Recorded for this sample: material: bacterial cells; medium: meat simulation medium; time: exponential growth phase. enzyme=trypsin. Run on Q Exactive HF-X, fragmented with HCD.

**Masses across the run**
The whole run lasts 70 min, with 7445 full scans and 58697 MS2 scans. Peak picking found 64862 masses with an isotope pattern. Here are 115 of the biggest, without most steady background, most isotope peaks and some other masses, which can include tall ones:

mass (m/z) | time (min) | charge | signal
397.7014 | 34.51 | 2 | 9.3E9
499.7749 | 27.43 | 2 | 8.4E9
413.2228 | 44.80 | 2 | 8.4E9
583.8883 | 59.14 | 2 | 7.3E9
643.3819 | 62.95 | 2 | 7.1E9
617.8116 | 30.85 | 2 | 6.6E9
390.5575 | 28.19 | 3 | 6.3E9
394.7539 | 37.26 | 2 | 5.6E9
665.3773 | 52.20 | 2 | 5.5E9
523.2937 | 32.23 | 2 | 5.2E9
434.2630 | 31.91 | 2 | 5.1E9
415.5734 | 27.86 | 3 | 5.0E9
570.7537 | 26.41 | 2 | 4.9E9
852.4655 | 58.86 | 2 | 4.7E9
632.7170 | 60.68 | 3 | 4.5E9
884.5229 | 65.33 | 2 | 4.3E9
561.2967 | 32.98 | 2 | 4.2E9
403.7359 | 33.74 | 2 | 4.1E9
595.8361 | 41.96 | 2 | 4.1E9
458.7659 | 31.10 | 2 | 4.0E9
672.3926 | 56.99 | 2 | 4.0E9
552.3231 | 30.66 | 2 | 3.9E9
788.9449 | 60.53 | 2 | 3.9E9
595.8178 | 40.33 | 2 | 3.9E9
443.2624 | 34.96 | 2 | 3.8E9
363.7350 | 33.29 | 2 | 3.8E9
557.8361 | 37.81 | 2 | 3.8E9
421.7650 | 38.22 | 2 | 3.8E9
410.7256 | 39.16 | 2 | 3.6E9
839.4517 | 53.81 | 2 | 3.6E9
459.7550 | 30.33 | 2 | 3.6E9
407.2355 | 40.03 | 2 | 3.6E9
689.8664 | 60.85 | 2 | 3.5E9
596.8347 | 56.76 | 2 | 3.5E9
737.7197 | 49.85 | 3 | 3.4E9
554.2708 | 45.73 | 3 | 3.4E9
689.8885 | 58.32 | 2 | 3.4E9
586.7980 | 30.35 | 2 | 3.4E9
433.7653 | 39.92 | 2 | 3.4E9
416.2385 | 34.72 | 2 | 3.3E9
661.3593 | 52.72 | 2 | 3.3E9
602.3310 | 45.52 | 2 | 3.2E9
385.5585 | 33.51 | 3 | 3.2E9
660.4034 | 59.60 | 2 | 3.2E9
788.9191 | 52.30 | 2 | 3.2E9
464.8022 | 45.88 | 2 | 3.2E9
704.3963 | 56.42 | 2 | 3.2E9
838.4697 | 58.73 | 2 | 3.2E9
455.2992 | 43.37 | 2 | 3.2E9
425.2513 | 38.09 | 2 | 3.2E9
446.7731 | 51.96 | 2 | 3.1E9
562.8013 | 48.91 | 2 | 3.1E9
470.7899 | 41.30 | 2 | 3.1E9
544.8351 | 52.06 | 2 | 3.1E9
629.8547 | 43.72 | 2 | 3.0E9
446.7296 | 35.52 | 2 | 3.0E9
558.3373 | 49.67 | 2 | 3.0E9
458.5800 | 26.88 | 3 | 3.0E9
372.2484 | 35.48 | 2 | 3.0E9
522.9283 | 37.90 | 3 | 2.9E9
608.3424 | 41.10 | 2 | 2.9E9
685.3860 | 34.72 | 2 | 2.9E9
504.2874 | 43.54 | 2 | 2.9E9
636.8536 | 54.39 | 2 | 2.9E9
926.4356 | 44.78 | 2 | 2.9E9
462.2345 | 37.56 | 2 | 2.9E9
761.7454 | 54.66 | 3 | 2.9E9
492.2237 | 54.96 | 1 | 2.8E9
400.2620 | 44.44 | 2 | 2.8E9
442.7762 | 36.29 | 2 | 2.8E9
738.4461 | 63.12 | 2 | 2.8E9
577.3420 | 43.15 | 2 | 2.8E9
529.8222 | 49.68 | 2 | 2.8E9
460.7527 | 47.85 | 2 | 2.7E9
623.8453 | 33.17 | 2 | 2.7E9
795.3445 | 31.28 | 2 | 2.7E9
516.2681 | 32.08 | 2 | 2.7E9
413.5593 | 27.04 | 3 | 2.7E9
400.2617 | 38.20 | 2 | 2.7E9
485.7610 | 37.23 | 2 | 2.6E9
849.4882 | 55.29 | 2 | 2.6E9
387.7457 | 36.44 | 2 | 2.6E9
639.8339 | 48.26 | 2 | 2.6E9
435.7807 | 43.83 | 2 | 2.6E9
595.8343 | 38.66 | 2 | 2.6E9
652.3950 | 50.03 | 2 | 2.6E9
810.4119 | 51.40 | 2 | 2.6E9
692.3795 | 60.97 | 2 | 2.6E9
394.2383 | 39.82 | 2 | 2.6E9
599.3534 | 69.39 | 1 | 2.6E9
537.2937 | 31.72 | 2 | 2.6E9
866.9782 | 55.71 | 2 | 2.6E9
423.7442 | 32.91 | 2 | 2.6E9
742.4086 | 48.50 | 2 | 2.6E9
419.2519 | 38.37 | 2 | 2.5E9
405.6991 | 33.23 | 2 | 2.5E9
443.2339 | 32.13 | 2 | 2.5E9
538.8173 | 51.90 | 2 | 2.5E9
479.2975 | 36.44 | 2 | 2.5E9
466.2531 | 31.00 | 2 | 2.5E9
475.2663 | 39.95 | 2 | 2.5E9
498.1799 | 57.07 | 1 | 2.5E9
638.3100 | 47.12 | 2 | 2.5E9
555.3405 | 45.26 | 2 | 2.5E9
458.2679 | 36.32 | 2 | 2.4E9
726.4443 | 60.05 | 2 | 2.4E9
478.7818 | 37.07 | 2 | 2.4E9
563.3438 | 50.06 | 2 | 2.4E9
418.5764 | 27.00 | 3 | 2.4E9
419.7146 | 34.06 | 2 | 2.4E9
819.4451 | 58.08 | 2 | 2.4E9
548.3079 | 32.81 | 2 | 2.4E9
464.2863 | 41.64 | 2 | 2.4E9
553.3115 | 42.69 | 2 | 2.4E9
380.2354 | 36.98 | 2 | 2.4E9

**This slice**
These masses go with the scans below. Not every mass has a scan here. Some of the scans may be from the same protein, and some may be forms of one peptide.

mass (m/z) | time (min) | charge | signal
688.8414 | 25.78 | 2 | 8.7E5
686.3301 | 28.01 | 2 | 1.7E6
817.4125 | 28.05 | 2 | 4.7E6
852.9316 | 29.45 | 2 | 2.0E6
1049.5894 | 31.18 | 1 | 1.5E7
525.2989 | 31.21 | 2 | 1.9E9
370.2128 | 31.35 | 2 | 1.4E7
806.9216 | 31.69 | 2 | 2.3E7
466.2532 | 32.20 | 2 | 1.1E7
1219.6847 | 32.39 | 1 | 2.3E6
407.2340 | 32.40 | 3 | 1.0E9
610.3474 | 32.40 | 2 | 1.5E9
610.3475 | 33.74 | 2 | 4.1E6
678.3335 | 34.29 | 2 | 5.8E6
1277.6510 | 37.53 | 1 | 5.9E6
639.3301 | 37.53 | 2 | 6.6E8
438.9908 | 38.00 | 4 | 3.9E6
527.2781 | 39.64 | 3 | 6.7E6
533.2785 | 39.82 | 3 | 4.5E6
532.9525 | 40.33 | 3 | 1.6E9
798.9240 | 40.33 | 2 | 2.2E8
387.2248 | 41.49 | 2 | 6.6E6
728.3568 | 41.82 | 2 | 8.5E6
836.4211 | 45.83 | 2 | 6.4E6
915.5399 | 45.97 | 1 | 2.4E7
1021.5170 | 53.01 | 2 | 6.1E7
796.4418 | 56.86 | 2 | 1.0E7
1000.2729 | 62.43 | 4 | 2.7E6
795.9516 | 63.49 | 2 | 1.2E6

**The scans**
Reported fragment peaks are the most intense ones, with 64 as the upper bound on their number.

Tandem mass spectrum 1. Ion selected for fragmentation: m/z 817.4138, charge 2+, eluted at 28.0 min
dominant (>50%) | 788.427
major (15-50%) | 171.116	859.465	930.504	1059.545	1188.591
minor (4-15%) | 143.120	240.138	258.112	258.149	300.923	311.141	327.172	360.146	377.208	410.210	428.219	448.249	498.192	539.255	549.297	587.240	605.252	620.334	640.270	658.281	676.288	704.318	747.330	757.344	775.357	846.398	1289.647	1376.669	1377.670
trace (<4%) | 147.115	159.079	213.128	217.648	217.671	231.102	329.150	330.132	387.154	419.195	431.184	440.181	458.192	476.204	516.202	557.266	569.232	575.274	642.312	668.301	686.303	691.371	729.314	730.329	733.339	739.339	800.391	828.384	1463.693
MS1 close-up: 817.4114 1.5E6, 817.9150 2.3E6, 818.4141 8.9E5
Matches:
1. VASSTEEAAPAATATEK [firm, 99%]
From: Dihydrolipoamide acetyltransferase component of pyruvate dehydrogenase complex (pdhC, A0A2X0S2Z0)
Annotated peaks: 788.427 is y8, 859.465 is y9, 930.504 is y10, 1059.545 is y11, 171.116 is b2, 1188.591 is y12, 258.149 is b3, 1289.647 is y13, 549.297 is y5, 143.120 is a2, 428.219 is b5-H2O, 448.249 is y4, 377.208 is y3, 327.172 is b4-H2O, 775.357 is b8, 240.138 is b3-H2O, 704.318 is b7, 846.398 is b9, 757.344 is b8-H2O, 620.334 is y6, 1377.670 is y14 iso1, 1376.669 is y14, 360.146 is internal-TEE, 1463.693 is y15, 686.303 is b7-H2O, 557.266 is b6-H2O, 231.102 is internal-TE, 575.274 is b6, 828.384 is b9-H2O, 147.115 is y1, 159.079 is internal-AS, 691.371 is y7, 431.184 is internal-TEEA, 330.132 is internal-EEA

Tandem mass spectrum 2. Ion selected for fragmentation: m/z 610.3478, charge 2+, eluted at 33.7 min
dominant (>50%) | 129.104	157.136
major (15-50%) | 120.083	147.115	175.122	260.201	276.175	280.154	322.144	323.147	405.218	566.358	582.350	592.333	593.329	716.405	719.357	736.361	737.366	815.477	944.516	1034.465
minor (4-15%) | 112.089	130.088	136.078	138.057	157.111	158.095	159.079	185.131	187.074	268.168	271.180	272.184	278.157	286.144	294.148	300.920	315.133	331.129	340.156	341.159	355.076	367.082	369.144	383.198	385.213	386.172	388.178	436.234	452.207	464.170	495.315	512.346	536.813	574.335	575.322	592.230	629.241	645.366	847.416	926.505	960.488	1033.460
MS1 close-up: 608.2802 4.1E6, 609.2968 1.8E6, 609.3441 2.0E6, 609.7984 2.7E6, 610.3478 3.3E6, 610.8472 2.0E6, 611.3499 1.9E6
Matches:
1. FKEVAAAQDIK [firm, 99%]
From: Dihydrolipoamide acetyltransferase component of pyruvate dehydrogenase complex (pdhC, A0A2X0S2Z0)
Annotated peaks: 129.104 is y1-H2O, 944.516 is y9, 120.083 is imm. F, 716.405 is y7, 276.175 is b2, 147.115 is y1, 815.477 is y8, 405.218 is b3, 260.201 is y2, 645.366 is y6, 536.813 is y10++, 386.172 is internal-AAQD, 574.335 is y5, 130.088 is y1-NH3, 575.322 is b5, 315.133 is internal-AQD, 926.505 is y9-H2O, 960.488 is b9

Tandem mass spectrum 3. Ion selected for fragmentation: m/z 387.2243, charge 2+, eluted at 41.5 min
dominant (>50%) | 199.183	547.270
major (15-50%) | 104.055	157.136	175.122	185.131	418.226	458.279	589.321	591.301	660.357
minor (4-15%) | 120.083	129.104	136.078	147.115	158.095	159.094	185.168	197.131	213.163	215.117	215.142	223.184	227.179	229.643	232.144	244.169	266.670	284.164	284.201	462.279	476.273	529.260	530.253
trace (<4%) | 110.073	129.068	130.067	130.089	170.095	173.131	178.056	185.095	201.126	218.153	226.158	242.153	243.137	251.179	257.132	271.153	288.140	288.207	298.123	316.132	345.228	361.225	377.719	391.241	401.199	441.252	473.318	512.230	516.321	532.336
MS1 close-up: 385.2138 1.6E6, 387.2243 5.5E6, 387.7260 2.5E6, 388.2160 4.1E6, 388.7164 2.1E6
Matches:
1. IAMPSVR [fair, 70%]
2. LAMPSVR [speculative, 30%]
The sequence fits with Ile and with Leu.
From: Dihydrolipoamide acetyltransferase component of pyruvate dehydrogenase complex (pdhC, A0A2X0S2Z0)
Annotated peaks for the leading candidate: 660.357 is y6, 458.279 is y4, 157.136 is a2, 185.131 is b2, 589.321 is y5, 175.122 is y1, 104.055 is imm. M, 284.164 is internal-PSV, 229.643 is y4++, 158.095 is y1-NH3, 441.252 is y4-NH3, 361.225 is y3

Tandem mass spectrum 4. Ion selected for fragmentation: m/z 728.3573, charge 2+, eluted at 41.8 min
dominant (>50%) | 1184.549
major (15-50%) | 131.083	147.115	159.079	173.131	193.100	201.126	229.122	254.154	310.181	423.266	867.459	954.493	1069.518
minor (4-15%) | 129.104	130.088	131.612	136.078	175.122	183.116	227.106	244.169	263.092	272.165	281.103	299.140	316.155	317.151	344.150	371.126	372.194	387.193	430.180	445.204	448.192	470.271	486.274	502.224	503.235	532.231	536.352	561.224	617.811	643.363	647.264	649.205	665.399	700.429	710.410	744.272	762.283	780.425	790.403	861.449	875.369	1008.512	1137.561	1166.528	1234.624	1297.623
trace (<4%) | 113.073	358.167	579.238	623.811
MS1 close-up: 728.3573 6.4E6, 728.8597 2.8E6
Matches:
1. ASIDDSSDEIIYK [firm, 99%]
From: Dihydrolipoamide acetyltransferase component of pyruvate dehydrogenase complex (pdhC, A0A2X0S2Z0)
Annotated peaks: 1184.549 is y10, 1069.518 is y9, 254.154 is b3-H2O, 310.181 is y2, 954.493 is y8, 173.131 is internal-SI-CO, 159.079 is b2, 423.266 is y3, 201.126 is internal-SI, 867.459 is y7, 147.115 is y1, 229.122 is internal-ID, 131.083 is a2, 129.104 is y1-H2O, 780.425 is y6, 387.193 is b4, 344.150 is internal-IDD, 316.155 is internal-SID, 536.352 is y4, 665.399 is y5, 136.078 is imm. Y, 130.088 is y1-NH3, 1166.528 is y10-H2O, 272.165 is b3, 183.116 is internal-SI-H2O, 502.224 is b5, 244.169 is a3, 358.167 is internal-DEI

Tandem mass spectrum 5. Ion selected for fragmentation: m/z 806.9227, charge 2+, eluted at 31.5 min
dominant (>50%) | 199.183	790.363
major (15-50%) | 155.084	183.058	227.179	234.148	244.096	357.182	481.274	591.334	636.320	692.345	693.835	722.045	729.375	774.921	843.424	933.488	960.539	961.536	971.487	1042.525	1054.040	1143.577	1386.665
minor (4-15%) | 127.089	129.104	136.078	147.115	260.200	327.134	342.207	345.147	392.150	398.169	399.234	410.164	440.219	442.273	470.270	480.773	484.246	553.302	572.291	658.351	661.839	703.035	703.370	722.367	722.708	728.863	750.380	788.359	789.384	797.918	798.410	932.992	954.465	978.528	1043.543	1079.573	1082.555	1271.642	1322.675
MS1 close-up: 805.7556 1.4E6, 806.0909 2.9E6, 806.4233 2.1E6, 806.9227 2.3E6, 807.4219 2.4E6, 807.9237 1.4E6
Matches:
1. IIDGATAQNAM(+15.99)NHIK [firm, 99%]
From: Dihydrolipoamide acetyltransferase component of pyruvate dehydrogenase complex (pdhC, A0A2X0S2Z0)
Annotated peaks: 199.183 is a2, 1143.577 is y10, 693.835 is y13++, 357.182 is internal-IDGA, 1042.525 is y9, 1386.665 is y13, 227.179 is b2, 971.487 is y8, 843.424 is y7, 729.375 is y6, 774.921 is prec-CH4SO++, 636.320 is y12++, 244.096 is internal-DGA, 798.410 is prec-NH3++, 1079.573 is y10-CH4SO, 147.115 is y1, 954.465 is y8-NH3, 342.207 is b3, 797.918 is prec-H2O++, 978.528 is y9-CH4SO, 572.291 is y10++, 1271.642 is y12, 442.273 is a5, 129.104 is y1-H2O, 470.270 is b5, 260.200 is y2, 750.380 is y14++, 345.147 is internal-DGAT, 553.302 is b6-H2O, 661.839 is y13-CH4SO++

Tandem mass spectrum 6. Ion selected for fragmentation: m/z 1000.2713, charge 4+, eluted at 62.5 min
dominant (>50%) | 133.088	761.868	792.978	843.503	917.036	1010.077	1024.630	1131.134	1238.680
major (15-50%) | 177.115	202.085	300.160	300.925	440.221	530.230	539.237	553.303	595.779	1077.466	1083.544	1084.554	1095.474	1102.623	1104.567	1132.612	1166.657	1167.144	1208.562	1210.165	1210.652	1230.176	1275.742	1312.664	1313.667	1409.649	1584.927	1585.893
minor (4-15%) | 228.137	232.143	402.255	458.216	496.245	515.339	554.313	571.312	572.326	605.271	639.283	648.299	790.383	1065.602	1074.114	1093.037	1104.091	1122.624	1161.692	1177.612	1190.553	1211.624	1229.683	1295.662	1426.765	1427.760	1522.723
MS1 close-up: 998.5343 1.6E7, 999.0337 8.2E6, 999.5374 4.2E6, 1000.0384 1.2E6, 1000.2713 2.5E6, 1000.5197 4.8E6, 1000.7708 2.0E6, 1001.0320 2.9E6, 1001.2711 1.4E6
Matches:
1. LGASEM(+15.99)SGGSTTISNIGSAGGQWFTPVINHPEVAILGIGR [good, 90%]
From: Dihydrolipoamide acetyltransferase component of pyruvate dehydrogenase complex (pdhC, A0A2X0S2Z0)
Annotated peaks: 1131.134 is y21++, 792.978 is y15++, 1238.680 is y24++, 917.036 is y17++, 1010.077 is y18++, 843.503 is y16++, 1024.630 is y10, 300.160 is internal-EVA, 1584.927 is y15, 1102.623 is y20++, 1077.466 is b12-H2O, 1409.649 is b15, 440.221 is b5-H2O, 1210.165 is y23++, 1208.562 is b13, 1275.742 is y12, 1166.657 is y22++, 1095.474 is b12, 1230.176 is y24-NH3++, 202.085 is internal-SN, 1190.553 is b13-H2O, 605.271 is b6, 232.143 is y2, 1161.692 is y11, 1122.624 is y21-NH3++, 1065.602 is y19-NH3++, 1295.662 is y39+++, 1074.114 is y19++, 402.255 is y4, 1522.723 is b16, 1229.683 is y24-H2O++, 515.339 is y5, 228.137 is internal-NI

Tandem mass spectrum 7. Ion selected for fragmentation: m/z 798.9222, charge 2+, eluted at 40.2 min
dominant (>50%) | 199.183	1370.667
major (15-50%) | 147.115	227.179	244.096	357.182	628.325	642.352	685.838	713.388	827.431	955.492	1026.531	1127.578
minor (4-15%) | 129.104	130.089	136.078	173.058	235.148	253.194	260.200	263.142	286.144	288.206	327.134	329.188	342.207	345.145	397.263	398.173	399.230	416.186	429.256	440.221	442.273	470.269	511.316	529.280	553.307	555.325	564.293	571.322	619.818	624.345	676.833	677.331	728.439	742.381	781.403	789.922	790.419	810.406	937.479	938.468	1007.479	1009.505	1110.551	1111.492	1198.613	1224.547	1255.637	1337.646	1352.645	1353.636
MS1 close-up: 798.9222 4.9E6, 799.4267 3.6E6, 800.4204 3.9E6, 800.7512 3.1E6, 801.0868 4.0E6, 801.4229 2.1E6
Against scan 5, the neutral mass is about 16.00 Da lighter. Recurring here: scan 5's b2, b3, b5, y1 and y2. Shifted by that mass, divided by the ion's charge: scan 5's y6 to 713.388, y7 to 827.431, y9 to 1026.531, y10 to 1127.578, y10++ to 564.293.
Matches:
1. IIDGATAQNAMNHIK [firm, 99%]
From: Dihydrolipoamide acetyltransferase component of pyruvate dehydrogenase complex (pdhC, A0A2X0S2Z0)
Annotated peaks: 199.183 is a2, 1370.667 is y13, 1127.578 is y10, 1026.531 is y9, 227.179 is b2, 357.182 is internal-IDGA, 955.492 is b10, 685.838 is y13++, 827.431 is y7, 244.096 is internal-DGA, 628.325 is y12++, 713.388 is y6, 147.115 is y1, 642.352 is b7, 342.207 is b3, 790.419 is prec-H2O++ iso1, 938.468 is b10-NH3, 1255.637 is y12, 397.263 is y3, 742.381 is y14++, 789.922 is prec-H2O++, 260.200 is y2, 1353.636 is y13-NH3, 564.293 is y10++, 442.273 is a5, 677.331 is y13-NH3++, 1110.551 is y10-NH3, 470.269 is b5, 1198.613 is y11, 553.307 is b6-H2O, 286.144 is internal-IDG, 129.104 is y1-H2O, 345.145 is internal-DGAT, 810.406 is y7-NH3, 624.345 is b7-H2O, 399.230 is b4, 676.833 is y13-H2O++, 1009.505 is y9-NH3, 937.479 is b10-H2O, 130.089 is y1-NH3, 571.322 is b6, 1337.646 is b13, 173.058 is internal-DG

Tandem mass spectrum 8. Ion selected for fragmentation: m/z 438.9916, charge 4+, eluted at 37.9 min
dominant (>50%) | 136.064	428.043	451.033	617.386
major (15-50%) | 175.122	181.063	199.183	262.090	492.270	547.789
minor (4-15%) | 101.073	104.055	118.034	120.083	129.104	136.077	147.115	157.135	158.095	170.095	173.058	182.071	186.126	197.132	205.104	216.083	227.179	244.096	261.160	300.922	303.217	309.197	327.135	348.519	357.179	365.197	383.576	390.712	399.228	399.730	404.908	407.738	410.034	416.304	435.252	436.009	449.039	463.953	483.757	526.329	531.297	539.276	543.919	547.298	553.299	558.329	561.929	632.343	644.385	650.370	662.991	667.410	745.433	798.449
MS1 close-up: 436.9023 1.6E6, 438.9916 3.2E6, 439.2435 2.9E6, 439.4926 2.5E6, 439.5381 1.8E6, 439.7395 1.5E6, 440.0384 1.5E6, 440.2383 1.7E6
Against scan 7, this peptide measures about 156.11 Da heavier. Recurring here: that scan's b2 and b4. Shifted by that mass: scan 7's y1 to 303.217 (y2 here), y2 to 416.304 (y3 here).
Matches:
1. IIDGATAQNAMNHIKR [firm, 99%]
From: Dihydrolipoamide acetyltransferase component of pyruvate dehydrogenase complex (pdhC, A0A2X0S2Z0)
Annotated peaks: 199.183 is a2, 175.122 is y1, 547.789 is y9-NH3++, 492.270 is y8++, 435.252 is y7++, 104.055 is imm. M, 399.730 is y6++, 101.073 is imm. Q, 667.410 is y5, 303.217 is y2, 399.228 is b4, 483.757 is y8-NH3++, 798.449 is y6, 158.095 is y1-NH3, 227.179 is b2, 416.304 is y3

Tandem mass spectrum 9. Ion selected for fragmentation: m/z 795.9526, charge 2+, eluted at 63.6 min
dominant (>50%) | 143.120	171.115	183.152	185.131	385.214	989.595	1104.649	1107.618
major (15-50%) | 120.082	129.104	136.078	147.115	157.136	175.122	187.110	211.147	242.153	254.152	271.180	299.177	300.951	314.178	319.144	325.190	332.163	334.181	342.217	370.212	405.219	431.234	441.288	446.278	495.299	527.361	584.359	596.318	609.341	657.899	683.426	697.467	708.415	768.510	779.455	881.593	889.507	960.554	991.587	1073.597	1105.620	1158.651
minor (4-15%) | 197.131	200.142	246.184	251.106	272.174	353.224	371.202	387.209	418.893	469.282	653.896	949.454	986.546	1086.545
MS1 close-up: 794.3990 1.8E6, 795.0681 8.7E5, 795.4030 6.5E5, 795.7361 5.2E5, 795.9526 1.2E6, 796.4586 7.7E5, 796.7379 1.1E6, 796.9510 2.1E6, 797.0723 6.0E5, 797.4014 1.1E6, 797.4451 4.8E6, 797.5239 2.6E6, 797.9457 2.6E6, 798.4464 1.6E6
Matches:
1. SVFAISAEINELAVK [good, 90%]
From: Dihydrolipoamide acetyltransferase component of pyruvate dehydrogenase complex (pdhC, A0A2X0S2Z0)
Annotated peaks: 405.219 is b4, 120.082 is imm. F, 1073.597 is y10, 147.115 is y1, 334.181 is b3, 129.104 is y1-H2O, 187.110 is b2, 387.209 is b4-H2O, 246.184 is y2
Probable second peptide in the scan: GIDPDNVLAGLPIGIK, charge 2, m/z 796.47; its peaks: 171.115 is b2, 527.361 is y5, 697.467 is y7, 768.510 is y8, 881.593 is y9

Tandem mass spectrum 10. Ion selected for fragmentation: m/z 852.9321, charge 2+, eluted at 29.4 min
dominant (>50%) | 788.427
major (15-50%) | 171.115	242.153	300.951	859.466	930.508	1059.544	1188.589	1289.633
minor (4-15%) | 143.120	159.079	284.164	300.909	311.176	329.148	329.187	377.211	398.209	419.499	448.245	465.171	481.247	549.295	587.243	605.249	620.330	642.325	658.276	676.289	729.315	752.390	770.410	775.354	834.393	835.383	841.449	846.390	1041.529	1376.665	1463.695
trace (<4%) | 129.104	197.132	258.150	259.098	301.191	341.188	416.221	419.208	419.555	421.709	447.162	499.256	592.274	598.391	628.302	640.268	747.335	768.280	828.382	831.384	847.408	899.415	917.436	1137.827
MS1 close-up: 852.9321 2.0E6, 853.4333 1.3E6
Compared with scan 1, the neutral mass is about 71.04 Da heavier. The peaks in common include scan 1's y8, y9, y10, y11, y12, y13, y14 and y15. Shifted by that mass: that scan's b2 to 242.153 (b3 here), b3 to 329.187 (b4 here), b7 to 775.354 (b8 here), b8 to 846.390 (b9 here), b9 to 917.436 (b10 here).
Matches:
1. AVASSTEEAAPAATATEK [firm, 99%]
From: Dihydrolipoamide acetyltransferase component of pyruvate dehydrogenase complex (pdhC, A0A2X0S2Z0)
Annotated peaks: 788.427 is y8, 859.466 is y9, 930.508 is y10, 1059.544 is y11, 171.115 is b2, 1188.589 is y12, 242.153 is b3, 1289.633 is y13, 143.120 is a2, 549.295 is y5, 1376.665 is y14, 329.187 is b4, 1463.695 is y15, 448.245 is y4, 398.209 is b5-H2O, 159.079 is internal-AS, 311.176 is b4-H2O, 620.330 is y6, 775.354 is b8, 377.211 is y3, 846.390 is b9, 841.449 is y9-H2O, 1041.529 is y11-H2O, 770.410 is y8-H2O, 828.382 is b9-H2O, 917.436 is b10, 259.098 is internal-EE, 301.191 is a4, 628.302 is b7-H2O, 129.104 is y1-H2O, 899.415 is b10-H2O, 341.188 is internal-PAAT, 499.256 is b6-H2O, 258.150 is y2-H2O, 416.221 is b5

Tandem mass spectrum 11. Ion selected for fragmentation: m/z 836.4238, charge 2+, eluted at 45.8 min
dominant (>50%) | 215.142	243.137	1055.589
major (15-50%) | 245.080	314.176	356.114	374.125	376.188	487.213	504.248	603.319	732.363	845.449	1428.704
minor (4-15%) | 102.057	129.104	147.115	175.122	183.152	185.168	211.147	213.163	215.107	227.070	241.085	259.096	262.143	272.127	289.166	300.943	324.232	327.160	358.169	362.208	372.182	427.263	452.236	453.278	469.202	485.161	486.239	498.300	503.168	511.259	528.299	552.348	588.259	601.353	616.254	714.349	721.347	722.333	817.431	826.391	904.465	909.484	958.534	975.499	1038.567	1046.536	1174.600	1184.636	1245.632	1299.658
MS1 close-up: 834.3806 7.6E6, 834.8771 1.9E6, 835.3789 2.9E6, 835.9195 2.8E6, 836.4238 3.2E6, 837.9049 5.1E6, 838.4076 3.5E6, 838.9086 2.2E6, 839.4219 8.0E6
Matches:
1. IEEDEPLLEVQNDK via the M+1 peak [firm, 99%]
From: Dihydrolipoamide acetyltransferase component of pyruvate dehydrogenase complex (pdhC, A0A2X0S2Z0)
Annotated peaks: 1055.589 is y9, 243.137 is b2, 215.142 is a2, 732.363 is y6, 603.319 is y5, 487.213 is b4, 845.449 is y7, 245.080 is internal-ED, 504.248 is y4, 356.114 is internal-EED-H2O, 374.125 is internal-EED, 1428.704 is y12, 376.188 is y3, 1299.658 is y11, 528.299 is y9++, 372.182 is b3, 503.168 is internal-EEDE, 958.534 is y8, 102.057 is imm. E, 453.278 is internal-EPLL, 1184.636 is y10, 616.254 is b5, 227.070 is internal-ED-H2O, 259.096 is internal-EE, 1038.567 is y9-NH3, 211.147 is internal-PL, 486.239 is y4-H2O, 129.104 is y1-H2O, 147.115 is y1, 588.259 is a5, 183.152 is internal-PL-CO, 826.391 is b7, 262.143 is y2, 241.085 is internal-EE-H2O, 714.349 is y6-H2O, 469.202 is b4-H2O, 324.232 is internal-PLL, 552.348 is internal-PLLEV

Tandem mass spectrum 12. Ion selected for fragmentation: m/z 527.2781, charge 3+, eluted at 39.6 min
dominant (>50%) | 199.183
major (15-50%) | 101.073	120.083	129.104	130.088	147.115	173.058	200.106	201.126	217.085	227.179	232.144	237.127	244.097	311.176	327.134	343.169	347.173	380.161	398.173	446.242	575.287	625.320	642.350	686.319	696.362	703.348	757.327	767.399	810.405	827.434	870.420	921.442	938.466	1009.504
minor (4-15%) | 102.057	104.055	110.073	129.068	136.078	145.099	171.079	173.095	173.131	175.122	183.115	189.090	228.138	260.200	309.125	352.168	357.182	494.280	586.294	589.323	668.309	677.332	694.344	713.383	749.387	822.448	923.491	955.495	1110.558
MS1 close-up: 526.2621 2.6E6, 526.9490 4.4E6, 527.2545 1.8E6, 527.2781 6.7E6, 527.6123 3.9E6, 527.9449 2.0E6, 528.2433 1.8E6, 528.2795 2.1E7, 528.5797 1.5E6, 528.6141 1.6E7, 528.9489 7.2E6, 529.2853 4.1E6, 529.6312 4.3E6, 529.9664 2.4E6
Matches:
1. IIDGATAQ(-17.03)NAMNHIK [speculative, 30%]
2. IIDGATAQNAMN(-17.03)HIK [speculative, 30%]
3. IIDGATAQN(-17.03)AMNHIK [speculative, 15%]
4. something else [speculative, 25%]
Same sequence; the site is what is uncertain.
From: Dihydrolipoamide acetyltransferase component of pyruvate dehydrogenase complex (pdhC, A0A2X0S2Z0), if the peptide is right
Annotated peaks for the leading candidate: 199.183 is a2, 129.104 is y1-H2O, 810.405 is y7-NH3, 147.115 is y1, 696.362 is y6-NH3, 244.097 is internal-DGA, 938.466 is b10, 398.173 is internal-TAQ(-17.03)N, 827.434 is y7, 1009.504 is y9, 227.179 is b2, 642.350 is b7, 130.088 is y1-NH3, 625.320 is y5-NH3, 921.442 is b10-NH3, 110.073 is imm. H, 104.055 is imm. M, 357.182 is internal-IDGA, 677.332 is y13++, 494.280 is y4-NH3, 668.309 is y13-H2O++, 260.200 is y2, 713.383 is y6, 1110.558 is y10

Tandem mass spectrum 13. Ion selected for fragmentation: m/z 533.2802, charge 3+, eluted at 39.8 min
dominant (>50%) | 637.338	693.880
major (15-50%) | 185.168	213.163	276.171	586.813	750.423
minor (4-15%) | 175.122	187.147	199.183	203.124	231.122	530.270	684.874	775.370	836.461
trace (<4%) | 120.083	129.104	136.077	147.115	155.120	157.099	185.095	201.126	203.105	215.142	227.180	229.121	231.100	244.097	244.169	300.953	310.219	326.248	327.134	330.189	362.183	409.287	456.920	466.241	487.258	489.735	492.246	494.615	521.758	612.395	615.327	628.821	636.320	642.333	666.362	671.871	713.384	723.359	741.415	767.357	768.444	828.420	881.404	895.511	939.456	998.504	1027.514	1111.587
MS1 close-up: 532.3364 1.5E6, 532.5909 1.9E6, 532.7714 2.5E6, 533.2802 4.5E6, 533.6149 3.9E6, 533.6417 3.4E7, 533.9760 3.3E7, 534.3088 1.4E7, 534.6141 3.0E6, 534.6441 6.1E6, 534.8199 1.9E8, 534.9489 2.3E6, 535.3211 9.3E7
Compared with scan 7, the neutral mass is about 0.99 Da heavier. The peaks in common include scan 7's b2, y1 and y6. Shifted by that mass, divided by the ion's charge: scan 7's y7 to 828.420, y9 to 1027.514, y12++ to 628.821.
Matches:
1. IIDGATAQN(+0.98)AMNHIK [tentative, 60%]
2. something else [tentative, 40%]
From: Dihydrolipoamide acetyltransferase component of pyruvate dehydrogenase complex (pdhC, A0A2X0S2Z0), if the peptide is right
Annotated peaks: 199.183 is a2, 828.420 is y7, 227.180 is b2, 147.115 is y1, 129.104 is y1-H2O, 1027.514 is y9, 939.456 is b10-NH3, 628.821 is y12++, 713.384 is y6

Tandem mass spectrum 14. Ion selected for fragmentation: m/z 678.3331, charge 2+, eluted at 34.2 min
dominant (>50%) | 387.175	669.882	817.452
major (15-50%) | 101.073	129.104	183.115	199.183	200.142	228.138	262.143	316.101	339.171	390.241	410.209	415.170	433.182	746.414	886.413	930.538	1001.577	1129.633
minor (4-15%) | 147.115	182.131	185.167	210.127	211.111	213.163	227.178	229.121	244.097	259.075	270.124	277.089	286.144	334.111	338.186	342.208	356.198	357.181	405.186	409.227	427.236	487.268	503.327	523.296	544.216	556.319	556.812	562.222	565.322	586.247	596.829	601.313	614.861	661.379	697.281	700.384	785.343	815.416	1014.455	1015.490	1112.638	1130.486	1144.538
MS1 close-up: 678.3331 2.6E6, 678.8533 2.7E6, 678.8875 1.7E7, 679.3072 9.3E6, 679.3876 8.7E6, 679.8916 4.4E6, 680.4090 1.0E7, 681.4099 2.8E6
Relative to scan 7, the neutral mass is about 241.18 Da lighter. Recurring here: that scan's b2 and b3. Moved by the same mass: scan 7's y7 to 586.247 (y5 here), y9 to 785.343 (y7 here), y12 to 1014.455 (y10 here).
Matches:
1. IIDGATAQNAMNH [fair, 70%]
2. something else [speculative, 30%]
From: Dihydrolipoamide acetyltransferase component of pyruvate dehydrogenase complex (pdhC, A0A2X0S2Z0), if the peptide is right
Annotated peaks: 199.183 is a2, 101.073 is imm. Q, 227.178 is b2, 785.343 is y7, 342.208 is b3, 270.124 is y2, 586.247 is y5, 1014.455 is y10, 697.281 is y6-NH3

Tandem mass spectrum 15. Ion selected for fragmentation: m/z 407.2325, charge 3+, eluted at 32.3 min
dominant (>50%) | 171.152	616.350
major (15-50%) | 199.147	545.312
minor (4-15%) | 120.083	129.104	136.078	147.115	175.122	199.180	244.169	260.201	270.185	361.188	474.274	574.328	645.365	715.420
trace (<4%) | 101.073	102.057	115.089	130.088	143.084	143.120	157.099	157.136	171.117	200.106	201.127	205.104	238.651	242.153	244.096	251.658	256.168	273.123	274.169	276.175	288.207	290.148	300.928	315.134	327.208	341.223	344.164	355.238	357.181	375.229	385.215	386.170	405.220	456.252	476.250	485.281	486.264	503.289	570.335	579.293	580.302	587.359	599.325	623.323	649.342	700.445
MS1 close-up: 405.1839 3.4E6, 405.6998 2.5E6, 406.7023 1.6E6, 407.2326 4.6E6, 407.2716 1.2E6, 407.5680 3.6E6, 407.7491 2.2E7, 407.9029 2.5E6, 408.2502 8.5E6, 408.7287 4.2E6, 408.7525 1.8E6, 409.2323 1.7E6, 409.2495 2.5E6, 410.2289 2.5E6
Same neutral mass as scan 2, in a different charge state. Shared peaks include that scan's b2, b3, y1, y2, y5 and y6.
Matches:
1. FKEVAAAQDIK [good, 90%]
From: Dihydrolipoamide acetyltransferase component of pyruvate dehydrogenase complex (pdhC, A0A2X0S2Z0)
Annotated peaks: 574.328 is y5, 129.104 is y1-H2O, 260.201 is y2, 147.115 is y1, 120.083 is imm. F, 645.365 is y6, 503.289 is y4, 486.264 is y4-NH3, 130.088 is y1-NH3, 375.229 is y3, 101.073 is imm. Q, 276.175 is b2, 485.281 is y4-H2O, 405.220 is b3, 102.057 is imm. E

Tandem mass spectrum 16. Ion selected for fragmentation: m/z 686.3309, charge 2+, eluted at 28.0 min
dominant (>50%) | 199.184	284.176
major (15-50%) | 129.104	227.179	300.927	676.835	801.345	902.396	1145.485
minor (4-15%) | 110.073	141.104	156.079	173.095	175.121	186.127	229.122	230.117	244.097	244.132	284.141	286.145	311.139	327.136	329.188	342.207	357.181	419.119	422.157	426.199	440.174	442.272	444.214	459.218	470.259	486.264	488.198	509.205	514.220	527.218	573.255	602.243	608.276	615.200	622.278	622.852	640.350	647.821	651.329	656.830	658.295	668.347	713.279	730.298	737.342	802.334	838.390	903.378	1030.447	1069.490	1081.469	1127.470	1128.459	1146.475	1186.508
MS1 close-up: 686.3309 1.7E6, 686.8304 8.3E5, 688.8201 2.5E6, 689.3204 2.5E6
Compared with scan 5, the neutral mass is about 241.18 Da lighter. The peaks in common include scan 5's b2, b3 and b5. Moved by the same mass: scan 5's y6 to 488.198 (y4 here), y7 to 602.243 (y5 here), y8 to 730.298 (y6 here), y9 to 801.345 (y7 here), y10 to 902.396 (y8 here).
Matches:
1. IIDGATAQNAM(+15.99)NH [firm, 99%]
From: Dihydrolipoamide acetyltransferase component of pyruvate dehydrogenase complex (pdhC, A0A2X0S2Z0)
Annotated peaks: 199.184 is a2, 1145.485 is y11, 227.179 is b2, 902.396 is y8, 801.345 is y7, 244.097 is internal-DGA, 602.243 is y5, 357.181 is internal-IDGA, 342.207 is b3, 1030.447 is y10, 488.198 is y4, 110.073 is imm. H, 573.255 is y11++, 838.390 is y8-CH4SO, 1127.470 is y11-H2O, 156.079 is y1, 244.132 is internal-ATA, 1128.459 is y11-NH3, 730.298 is y6, 286.145 is internal-IDG, 230.117 is internal-GAT, 470.259 is b5, 442.272 is a5, 737.342 is y7-CH4SO, 713.279 is y6-NH3

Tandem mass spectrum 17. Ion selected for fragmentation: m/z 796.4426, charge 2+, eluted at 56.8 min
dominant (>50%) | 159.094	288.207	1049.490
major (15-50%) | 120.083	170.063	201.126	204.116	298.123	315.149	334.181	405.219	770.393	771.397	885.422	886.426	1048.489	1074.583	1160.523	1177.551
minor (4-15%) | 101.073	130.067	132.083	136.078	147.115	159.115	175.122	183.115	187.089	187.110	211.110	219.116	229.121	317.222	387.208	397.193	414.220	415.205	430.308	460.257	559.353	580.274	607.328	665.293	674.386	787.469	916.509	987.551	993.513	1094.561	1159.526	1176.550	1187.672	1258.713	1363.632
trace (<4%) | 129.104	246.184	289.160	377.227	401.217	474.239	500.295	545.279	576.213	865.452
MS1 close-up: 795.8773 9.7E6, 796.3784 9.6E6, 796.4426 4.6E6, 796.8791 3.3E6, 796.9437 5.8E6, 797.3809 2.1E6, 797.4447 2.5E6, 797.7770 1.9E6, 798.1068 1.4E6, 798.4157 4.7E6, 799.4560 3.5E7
Against scan 9, the neutral mass is about 0.98 Da heavier. Recurring here: that scan's b2, b3, b4, y1 and y2. Shifted by that mass: scan 9's y10 to 1074.583.
Matches:
1. SVFAISAEIN(+0.98)ELAVK [firm, 99%]
From: Dihydrolipoamide acetyltransferase component of pyruvate dehydrogenase complex (pdhC, A0A2X0S2Z0)
Annotated peaks: 1074.583 is y10, 334.181 is b3, 405.219 is b4, 120.083 is imm. F, 674.386 is y6, 187.110 is b2, 987.551 is y9, 559.353 is y5, 787.469 is y7, 387.208 is b4-H2O, 159.115 is a2, 1187.672 is y11, 916.509 is y8, 430.308 is y4, 147.115 is y1, 1258.713 is y12, 317.222 is y3, 129.104 is y1-H2O, 246.184 is y2, 500.295 is b5-H2O, 377.227 is a4

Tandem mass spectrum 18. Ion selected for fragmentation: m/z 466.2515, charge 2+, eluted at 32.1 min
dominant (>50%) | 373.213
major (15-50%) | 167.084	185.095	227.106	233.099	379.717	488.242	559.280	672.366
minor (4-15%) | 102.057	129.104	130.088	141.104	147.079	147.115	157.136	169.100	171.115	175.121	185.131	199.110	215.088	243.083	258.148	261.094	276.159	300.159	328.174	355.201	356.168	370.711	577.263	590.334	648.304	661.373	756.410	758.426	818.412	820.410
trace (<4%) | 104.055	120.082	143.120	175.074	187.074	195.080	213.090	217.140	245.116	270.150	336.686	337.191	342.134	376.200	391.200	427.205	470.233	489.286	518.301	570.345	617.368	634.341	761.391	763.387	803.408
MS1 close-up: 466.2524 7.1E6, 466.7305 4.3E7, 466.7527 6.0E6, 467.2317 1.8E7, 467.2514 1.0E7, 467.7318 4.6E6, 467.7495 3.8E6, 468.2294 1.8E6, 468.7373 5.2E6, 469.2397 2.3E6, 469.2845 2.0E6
Matches:
1. IGIAADTDR [good, 90%]
From: Dihydrolipoamide acetyltransferase component of pyruvate dehydrogenase complex (pdhC, A0A2X0S2Z0)
Annotated peaks: 648.304 is y6, 818.412 is y8, 577.263 is y5, 171.115 is b2, 175.121 is y1, 391.200 is y3, 143.120 is a2, 761.391 is y7

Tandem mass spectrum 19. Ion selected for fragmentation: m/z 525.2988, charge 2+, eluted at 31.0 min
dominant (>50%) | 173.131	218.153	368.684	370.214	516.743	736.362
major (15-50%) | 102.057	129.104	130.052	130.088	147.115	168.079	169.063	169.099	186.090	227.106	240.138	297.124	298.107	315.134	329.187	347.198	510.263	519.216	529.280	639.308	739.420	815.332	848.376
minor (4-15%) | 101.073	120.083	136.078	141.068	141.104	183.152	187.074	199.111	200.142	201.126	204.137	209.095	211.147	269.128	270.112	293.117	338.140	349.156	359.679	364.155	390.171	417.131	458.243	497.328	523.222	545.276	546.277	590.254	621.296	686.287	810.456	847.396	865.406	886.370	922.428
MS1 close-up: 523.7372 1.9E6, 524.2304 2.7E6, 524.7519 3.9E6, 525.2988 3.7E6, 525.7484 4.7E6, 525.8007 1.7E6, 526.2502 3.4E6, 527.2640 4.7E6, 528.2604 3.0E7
Matches:
1. AAPAPIAPGER [good, 90%]
From: Dihydrolipoamide acetyltransferase component of pyruvate dehydrogenase complex (pdhC, A0A2X0S2Z0)
Annotated peaks: 370.214 is y7++, 739.420 is y7, 102.057 is imm. E, 529.280 is y5, 240.138 is b3, 458.243 is y4, 810.456 is y8

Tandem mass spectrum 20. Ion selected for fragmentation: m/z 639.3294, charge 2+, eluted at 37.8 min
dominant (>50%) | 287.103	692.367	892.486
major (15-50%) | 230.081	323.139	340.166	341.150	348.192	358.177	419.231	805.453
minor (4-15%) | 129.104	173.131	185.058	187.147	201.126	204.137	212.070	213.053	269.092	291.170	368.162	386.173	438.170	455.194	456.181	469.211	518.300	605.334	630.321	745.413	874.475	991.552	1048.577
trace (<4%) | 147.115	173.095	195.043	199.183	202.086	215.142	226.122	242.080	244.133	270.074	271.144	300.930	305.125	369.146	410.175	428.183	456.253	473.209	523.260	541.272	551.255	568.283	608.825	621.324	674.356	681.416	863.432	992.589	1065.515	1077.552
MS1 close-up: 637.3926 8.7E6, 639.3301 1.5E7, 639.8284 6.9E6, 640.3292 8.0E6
Matches:
1. DNGVSISSVAGSGK [firm, 99%]
From: Dihydrolipoamide acetyltransferase component of pyruvate dehydrogenase complex (pdhC, A0A2X0S2Z0)
Annotated peaks: 892.486 is y10, 287.103 is b3, 692.367 is y8, 230.081 is b2, 419.231 is y5, 805.453 is y9, 348.192 is y4, 358.177 is a4, 605.334 is y7, 269.092 is b3-H2O, 1048.577 is y12, 386.173 is b4, 173.131 is internal-SI-CO, 129.104 is y1-H2O, 991.552 is y11, 201.126 is internal-SI, 291.170 is y3, 204.137 is y2, 518.300 is y6, 212.070 is b2-H2O, 456.181 is b5-NH3, 213.053 is b2-NH3, 874.475 is y10-H2O, 455.194 is b5-H2O, 368.162 is b4-H2O, 630.321 is prec-H2O++, 202.086 is a2, 369.146 is b4-NH3, 147.115 is y1, 473.209 is b5, 270.074 is b3-NH3, 244.133 is internal-GVS, 226.122 is internal-GVS-H2O, 674.356 is y8-H2O, 271.144 is internal-NGV, 568.283 is b6-H2O

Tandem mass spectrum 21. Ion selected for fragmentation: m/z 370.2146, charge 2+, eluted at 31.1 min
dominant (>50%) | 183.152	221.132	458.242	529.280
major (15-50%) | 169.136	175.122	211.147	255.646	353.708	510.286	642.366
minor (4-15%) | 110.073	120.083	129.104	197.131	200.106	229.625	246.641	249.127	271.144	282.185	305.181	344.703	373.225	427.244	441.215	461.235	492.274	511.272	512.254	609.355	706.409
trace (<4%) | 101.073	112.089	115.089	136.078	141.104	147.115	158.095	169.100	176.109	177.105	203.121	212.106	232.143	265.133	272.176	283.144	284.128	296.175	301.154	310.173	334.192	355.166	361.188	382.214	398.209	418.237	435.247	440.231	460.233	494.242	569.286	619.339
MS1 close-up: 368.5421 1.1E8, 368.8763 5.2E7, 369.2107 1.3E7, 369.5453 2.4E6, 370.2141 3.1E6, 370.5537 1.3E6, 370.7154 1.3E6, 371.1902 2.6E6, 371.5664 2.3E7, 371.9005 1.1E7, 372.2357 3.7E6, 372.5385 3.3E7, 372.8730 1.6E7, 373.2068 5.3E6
Matches:
1. PIAPGER [firm, 98%]
From: Dihydrolipoamide acetyltransferase component of pyruvate dehydrogenase complex (pdhC, A0A2X0S2Z0)
Annotated peaks: 183.152 is a2, 529.280 is y5, 458.242 is y4, 211.147 is b2, 642.366 is y6, 175.122 is y1, 282.185 is b3, 441.215 is y4-NH3, 511.272 is y5-H2O, 512.254 is y5-NH3, 229.625 is y4++, 361.188 is y3, 158.095 is y1-NH3, 284.128 is internal-PGE, 141.104 is internal-AP-CO, 169.100 is internal-AP, 112.089 is imm. R-NH3, 355.166 is internal-APGE, 440.231 is y4-H2O

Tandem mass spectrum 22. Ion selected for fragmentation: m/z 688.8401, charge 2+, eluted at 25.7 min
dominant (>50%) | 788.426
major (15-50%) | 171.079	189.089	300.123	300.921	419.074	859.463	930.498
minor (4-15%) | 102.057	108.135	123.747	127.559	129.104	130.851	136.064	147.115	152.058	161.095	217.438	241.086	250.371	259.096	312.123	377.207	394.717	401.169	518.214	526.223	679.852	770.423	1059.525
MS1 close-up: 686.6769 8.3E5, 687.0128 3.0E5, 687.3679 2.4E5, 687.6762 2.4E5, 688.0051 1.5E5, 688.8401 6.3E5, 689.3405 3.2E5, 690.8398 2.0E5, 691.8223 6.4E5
Against scan 1, the neutral mass is about 257.15 Da lighter. Shared peaks include that scan's y1, y3, y8, y9 and y10. Moved by the same mass: scan 1's b8 to 518.214 (b5 here).
Matches:
1. STEEAAPAATATEK [firm, 99%]
From: Dihydrolipoamide acetyltransferase component of pyruvate dehydrogenase complex (pdhC, A0A2X0S2Z0)
Annotated peaks: 788.426 is y8, 859.463 is y9, 930.498 is y10, 171.079 is b2-H2O, 300.123 is b3-H2O, 189.089 is b2, 394.717 is y8++, 161.095 is a2, 770.423 is y8-H2O, 259.096 is internal-EE, 102.057 is imm. E, 241.086 is internal-EE-H2O, 377.207 is y3, 518.214 is b5, 401.169 is internal-EEAA, 147.115 is y1, 129.104 is y1-H2O

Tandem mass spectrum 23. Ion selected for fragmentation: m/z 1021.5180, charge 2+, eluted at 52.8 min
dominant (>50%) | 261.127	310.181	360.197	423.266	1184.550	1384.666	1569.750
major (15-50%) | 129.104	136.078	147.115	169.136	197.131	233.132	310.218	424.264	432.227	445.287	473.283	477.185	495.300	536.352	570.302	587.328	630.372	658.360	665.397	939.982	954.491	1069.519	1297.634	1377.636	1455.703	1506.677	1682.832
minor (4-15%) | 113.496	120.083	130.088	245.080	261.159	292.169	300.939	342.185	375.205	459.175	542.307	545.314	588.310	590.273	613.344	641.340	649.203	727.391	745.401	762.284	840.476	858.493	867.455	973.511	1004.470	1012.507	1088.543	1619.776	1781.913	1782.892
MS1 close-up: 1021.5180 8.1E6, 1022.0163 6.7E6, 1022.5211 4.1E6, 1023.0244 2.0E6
Against scan 4, the neutral mass is about 586.32 Da heavier. Recurring here: scan 4's y2, y3, y4, y5, y7, y8, y9 and y10. Shifted by that mass: that scan's b2 to 745.401 (b7 here), b4 to 973.511 (b9 here), b5 to 1088.543 (b10 here).
Matches:
1. YPVLNASIDDSSDEIIYK [firm, 99%]
From: Dihydrolipoamide acetyltransferase component of pyruvate dehydrogenase complex (pdhC, A0A2X0S2Z0)
Annotated peaks: 310.181 is y2, 261.127 is b2, 360.197 is b3, 1384.666 is y12, 1569.750 is y14, 1184.550 is y10, 423.266 is y3, 310.218 is internal-PVL, 473.283 is b4, 233.132 is a2, 1455.703 is y13, 197.131 is internal-PV, 136.078 is imm. Y, 1682.832 is y15, 658.360 is b6, 445.287 is a4, 147.115 is y1, 587.328 is b5, 1297.634 is y11, 954.491 is y8, 129.104 is y1-H2O, 424.264 is internal-PVLN, 1506.677 is b14, 1069.519 is y9, 536.352 is y4, 169.136 is internal-PV-CO, 665.397 is y5, 939.982 is y17++, 570.302 is b5-NH3, 495.300 is internal-PVLNA, 1377.636 is b13, 630.372 is a6, 641.340 is b6-NH3, 130.088 is y1-NH3, 973.511 is b9, 1012.507 is prec-H2O++, 745.401 is b7, 292.169 is y2-H2O, 1619.776 is b15, 1781.913 is y16, 727.391 is b7-H2O, 1088.543 is b10, 840.476 is b8-H2O, 245.080 is internal-DE, 867.455 is y7, 342.185 is b3-H2O

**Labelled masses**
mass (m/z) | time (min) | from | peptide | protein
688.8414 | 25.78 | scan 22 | STEEAAPAATATEK | pdhC
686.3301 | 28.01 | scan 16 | IIDGATAQNAM(+15.99)NH | pdhC
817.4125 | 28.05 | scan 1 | VASSTEEAAPAATATEK | pdhC
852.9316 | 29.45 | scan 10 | AVASSTEEAAPAATATEK | pdhC
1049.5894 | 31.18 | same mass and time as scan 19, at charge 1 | AAPAPIAPGER | pdhC
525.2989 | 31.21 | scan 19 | AAPAPIAPGER | pdhC
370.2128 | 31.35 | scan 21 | PIAPGER | pdhC
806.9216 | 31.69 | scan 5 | IIDGATAQNAM(+15.99)NHIK | pdhC
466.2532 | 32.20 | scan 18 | IGIAADTDR | pdhC
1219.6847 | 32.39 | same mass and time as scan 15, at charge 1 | FKEVAAAQDIK | pdhC
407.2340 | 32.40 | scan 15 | FKEVAAAQDIK | pdhC
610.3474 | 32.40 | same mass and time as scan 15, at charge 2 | FKEVAAAQDIK | pdhC
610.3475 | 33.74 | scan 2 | FKEVAAAQDIK | pdhC
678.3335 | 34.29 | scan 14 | IIDGATAQNAMNH (uncertain) | pdhC, if the peptide is right
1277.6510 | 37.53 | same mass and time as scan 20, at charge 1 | DNGVSISSVAGSGK | pdhC
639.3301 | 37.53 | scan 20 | DNGVSISSVAGSGK | pdhC
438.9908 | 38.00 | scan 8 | IIDGATAQNAMNHIKR | pdhC
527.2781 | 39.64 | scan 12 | IIDGATAQ(-17.03)NAMNHIK (only a guess) | pdhC, if the peptide is right
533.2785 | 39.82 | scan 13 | IIDGATAQN(+0.98)AMNHIK (uncertain) | pdhC, if the peptide is right
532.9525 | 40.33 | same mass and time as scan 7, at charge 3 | IIDGATAQNAMNHIK | pdhC
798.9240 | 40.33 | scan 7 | IIDGATAQNAMNHIK | pdhC
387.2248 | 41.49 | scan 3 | IAMPSVR (I or L uncertain) | pdhC
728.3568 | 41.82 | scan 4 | ASIDDSSDEIIYK | pdhC
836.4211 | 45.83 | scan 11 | IEEDEPLLEVQNDK via the M+1 peak | pdhC
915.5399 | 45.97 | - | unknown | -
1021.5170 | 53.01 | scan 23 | YPVLNASIDDSSDEIIYK | pdhC
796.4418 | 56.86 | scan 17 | SVFAISAEIN(+0.98)ELAVK | pdhC
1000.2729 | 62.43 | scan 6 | LGASEM(+15.99)SGGSTTISNIGSAGGQWFTPVINHPEVAILGIGR | pdhC
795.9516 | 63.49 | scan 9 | SVFAISAEINELAVK | pdhC

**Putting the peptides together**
- Scans 1, 2, 3, 4, 5, 6, 7, 8, 9, 10, 11, 15, 16, 17, 18, 19, 20, 21, 22 and 23: 17 peptides of Dihydrolipoamide acetyltransferase component of pyruvate dehydrogenase complex (pdhC, A0A2X0S2Z0). These scans cover residues 30-43, 137-143, 148-161, 180-208, 253-263, 281-298, 303-311, 325-339, 345-384 and 412-427 of its 439 residues. Scans 12, 13 and 14 may belong here too.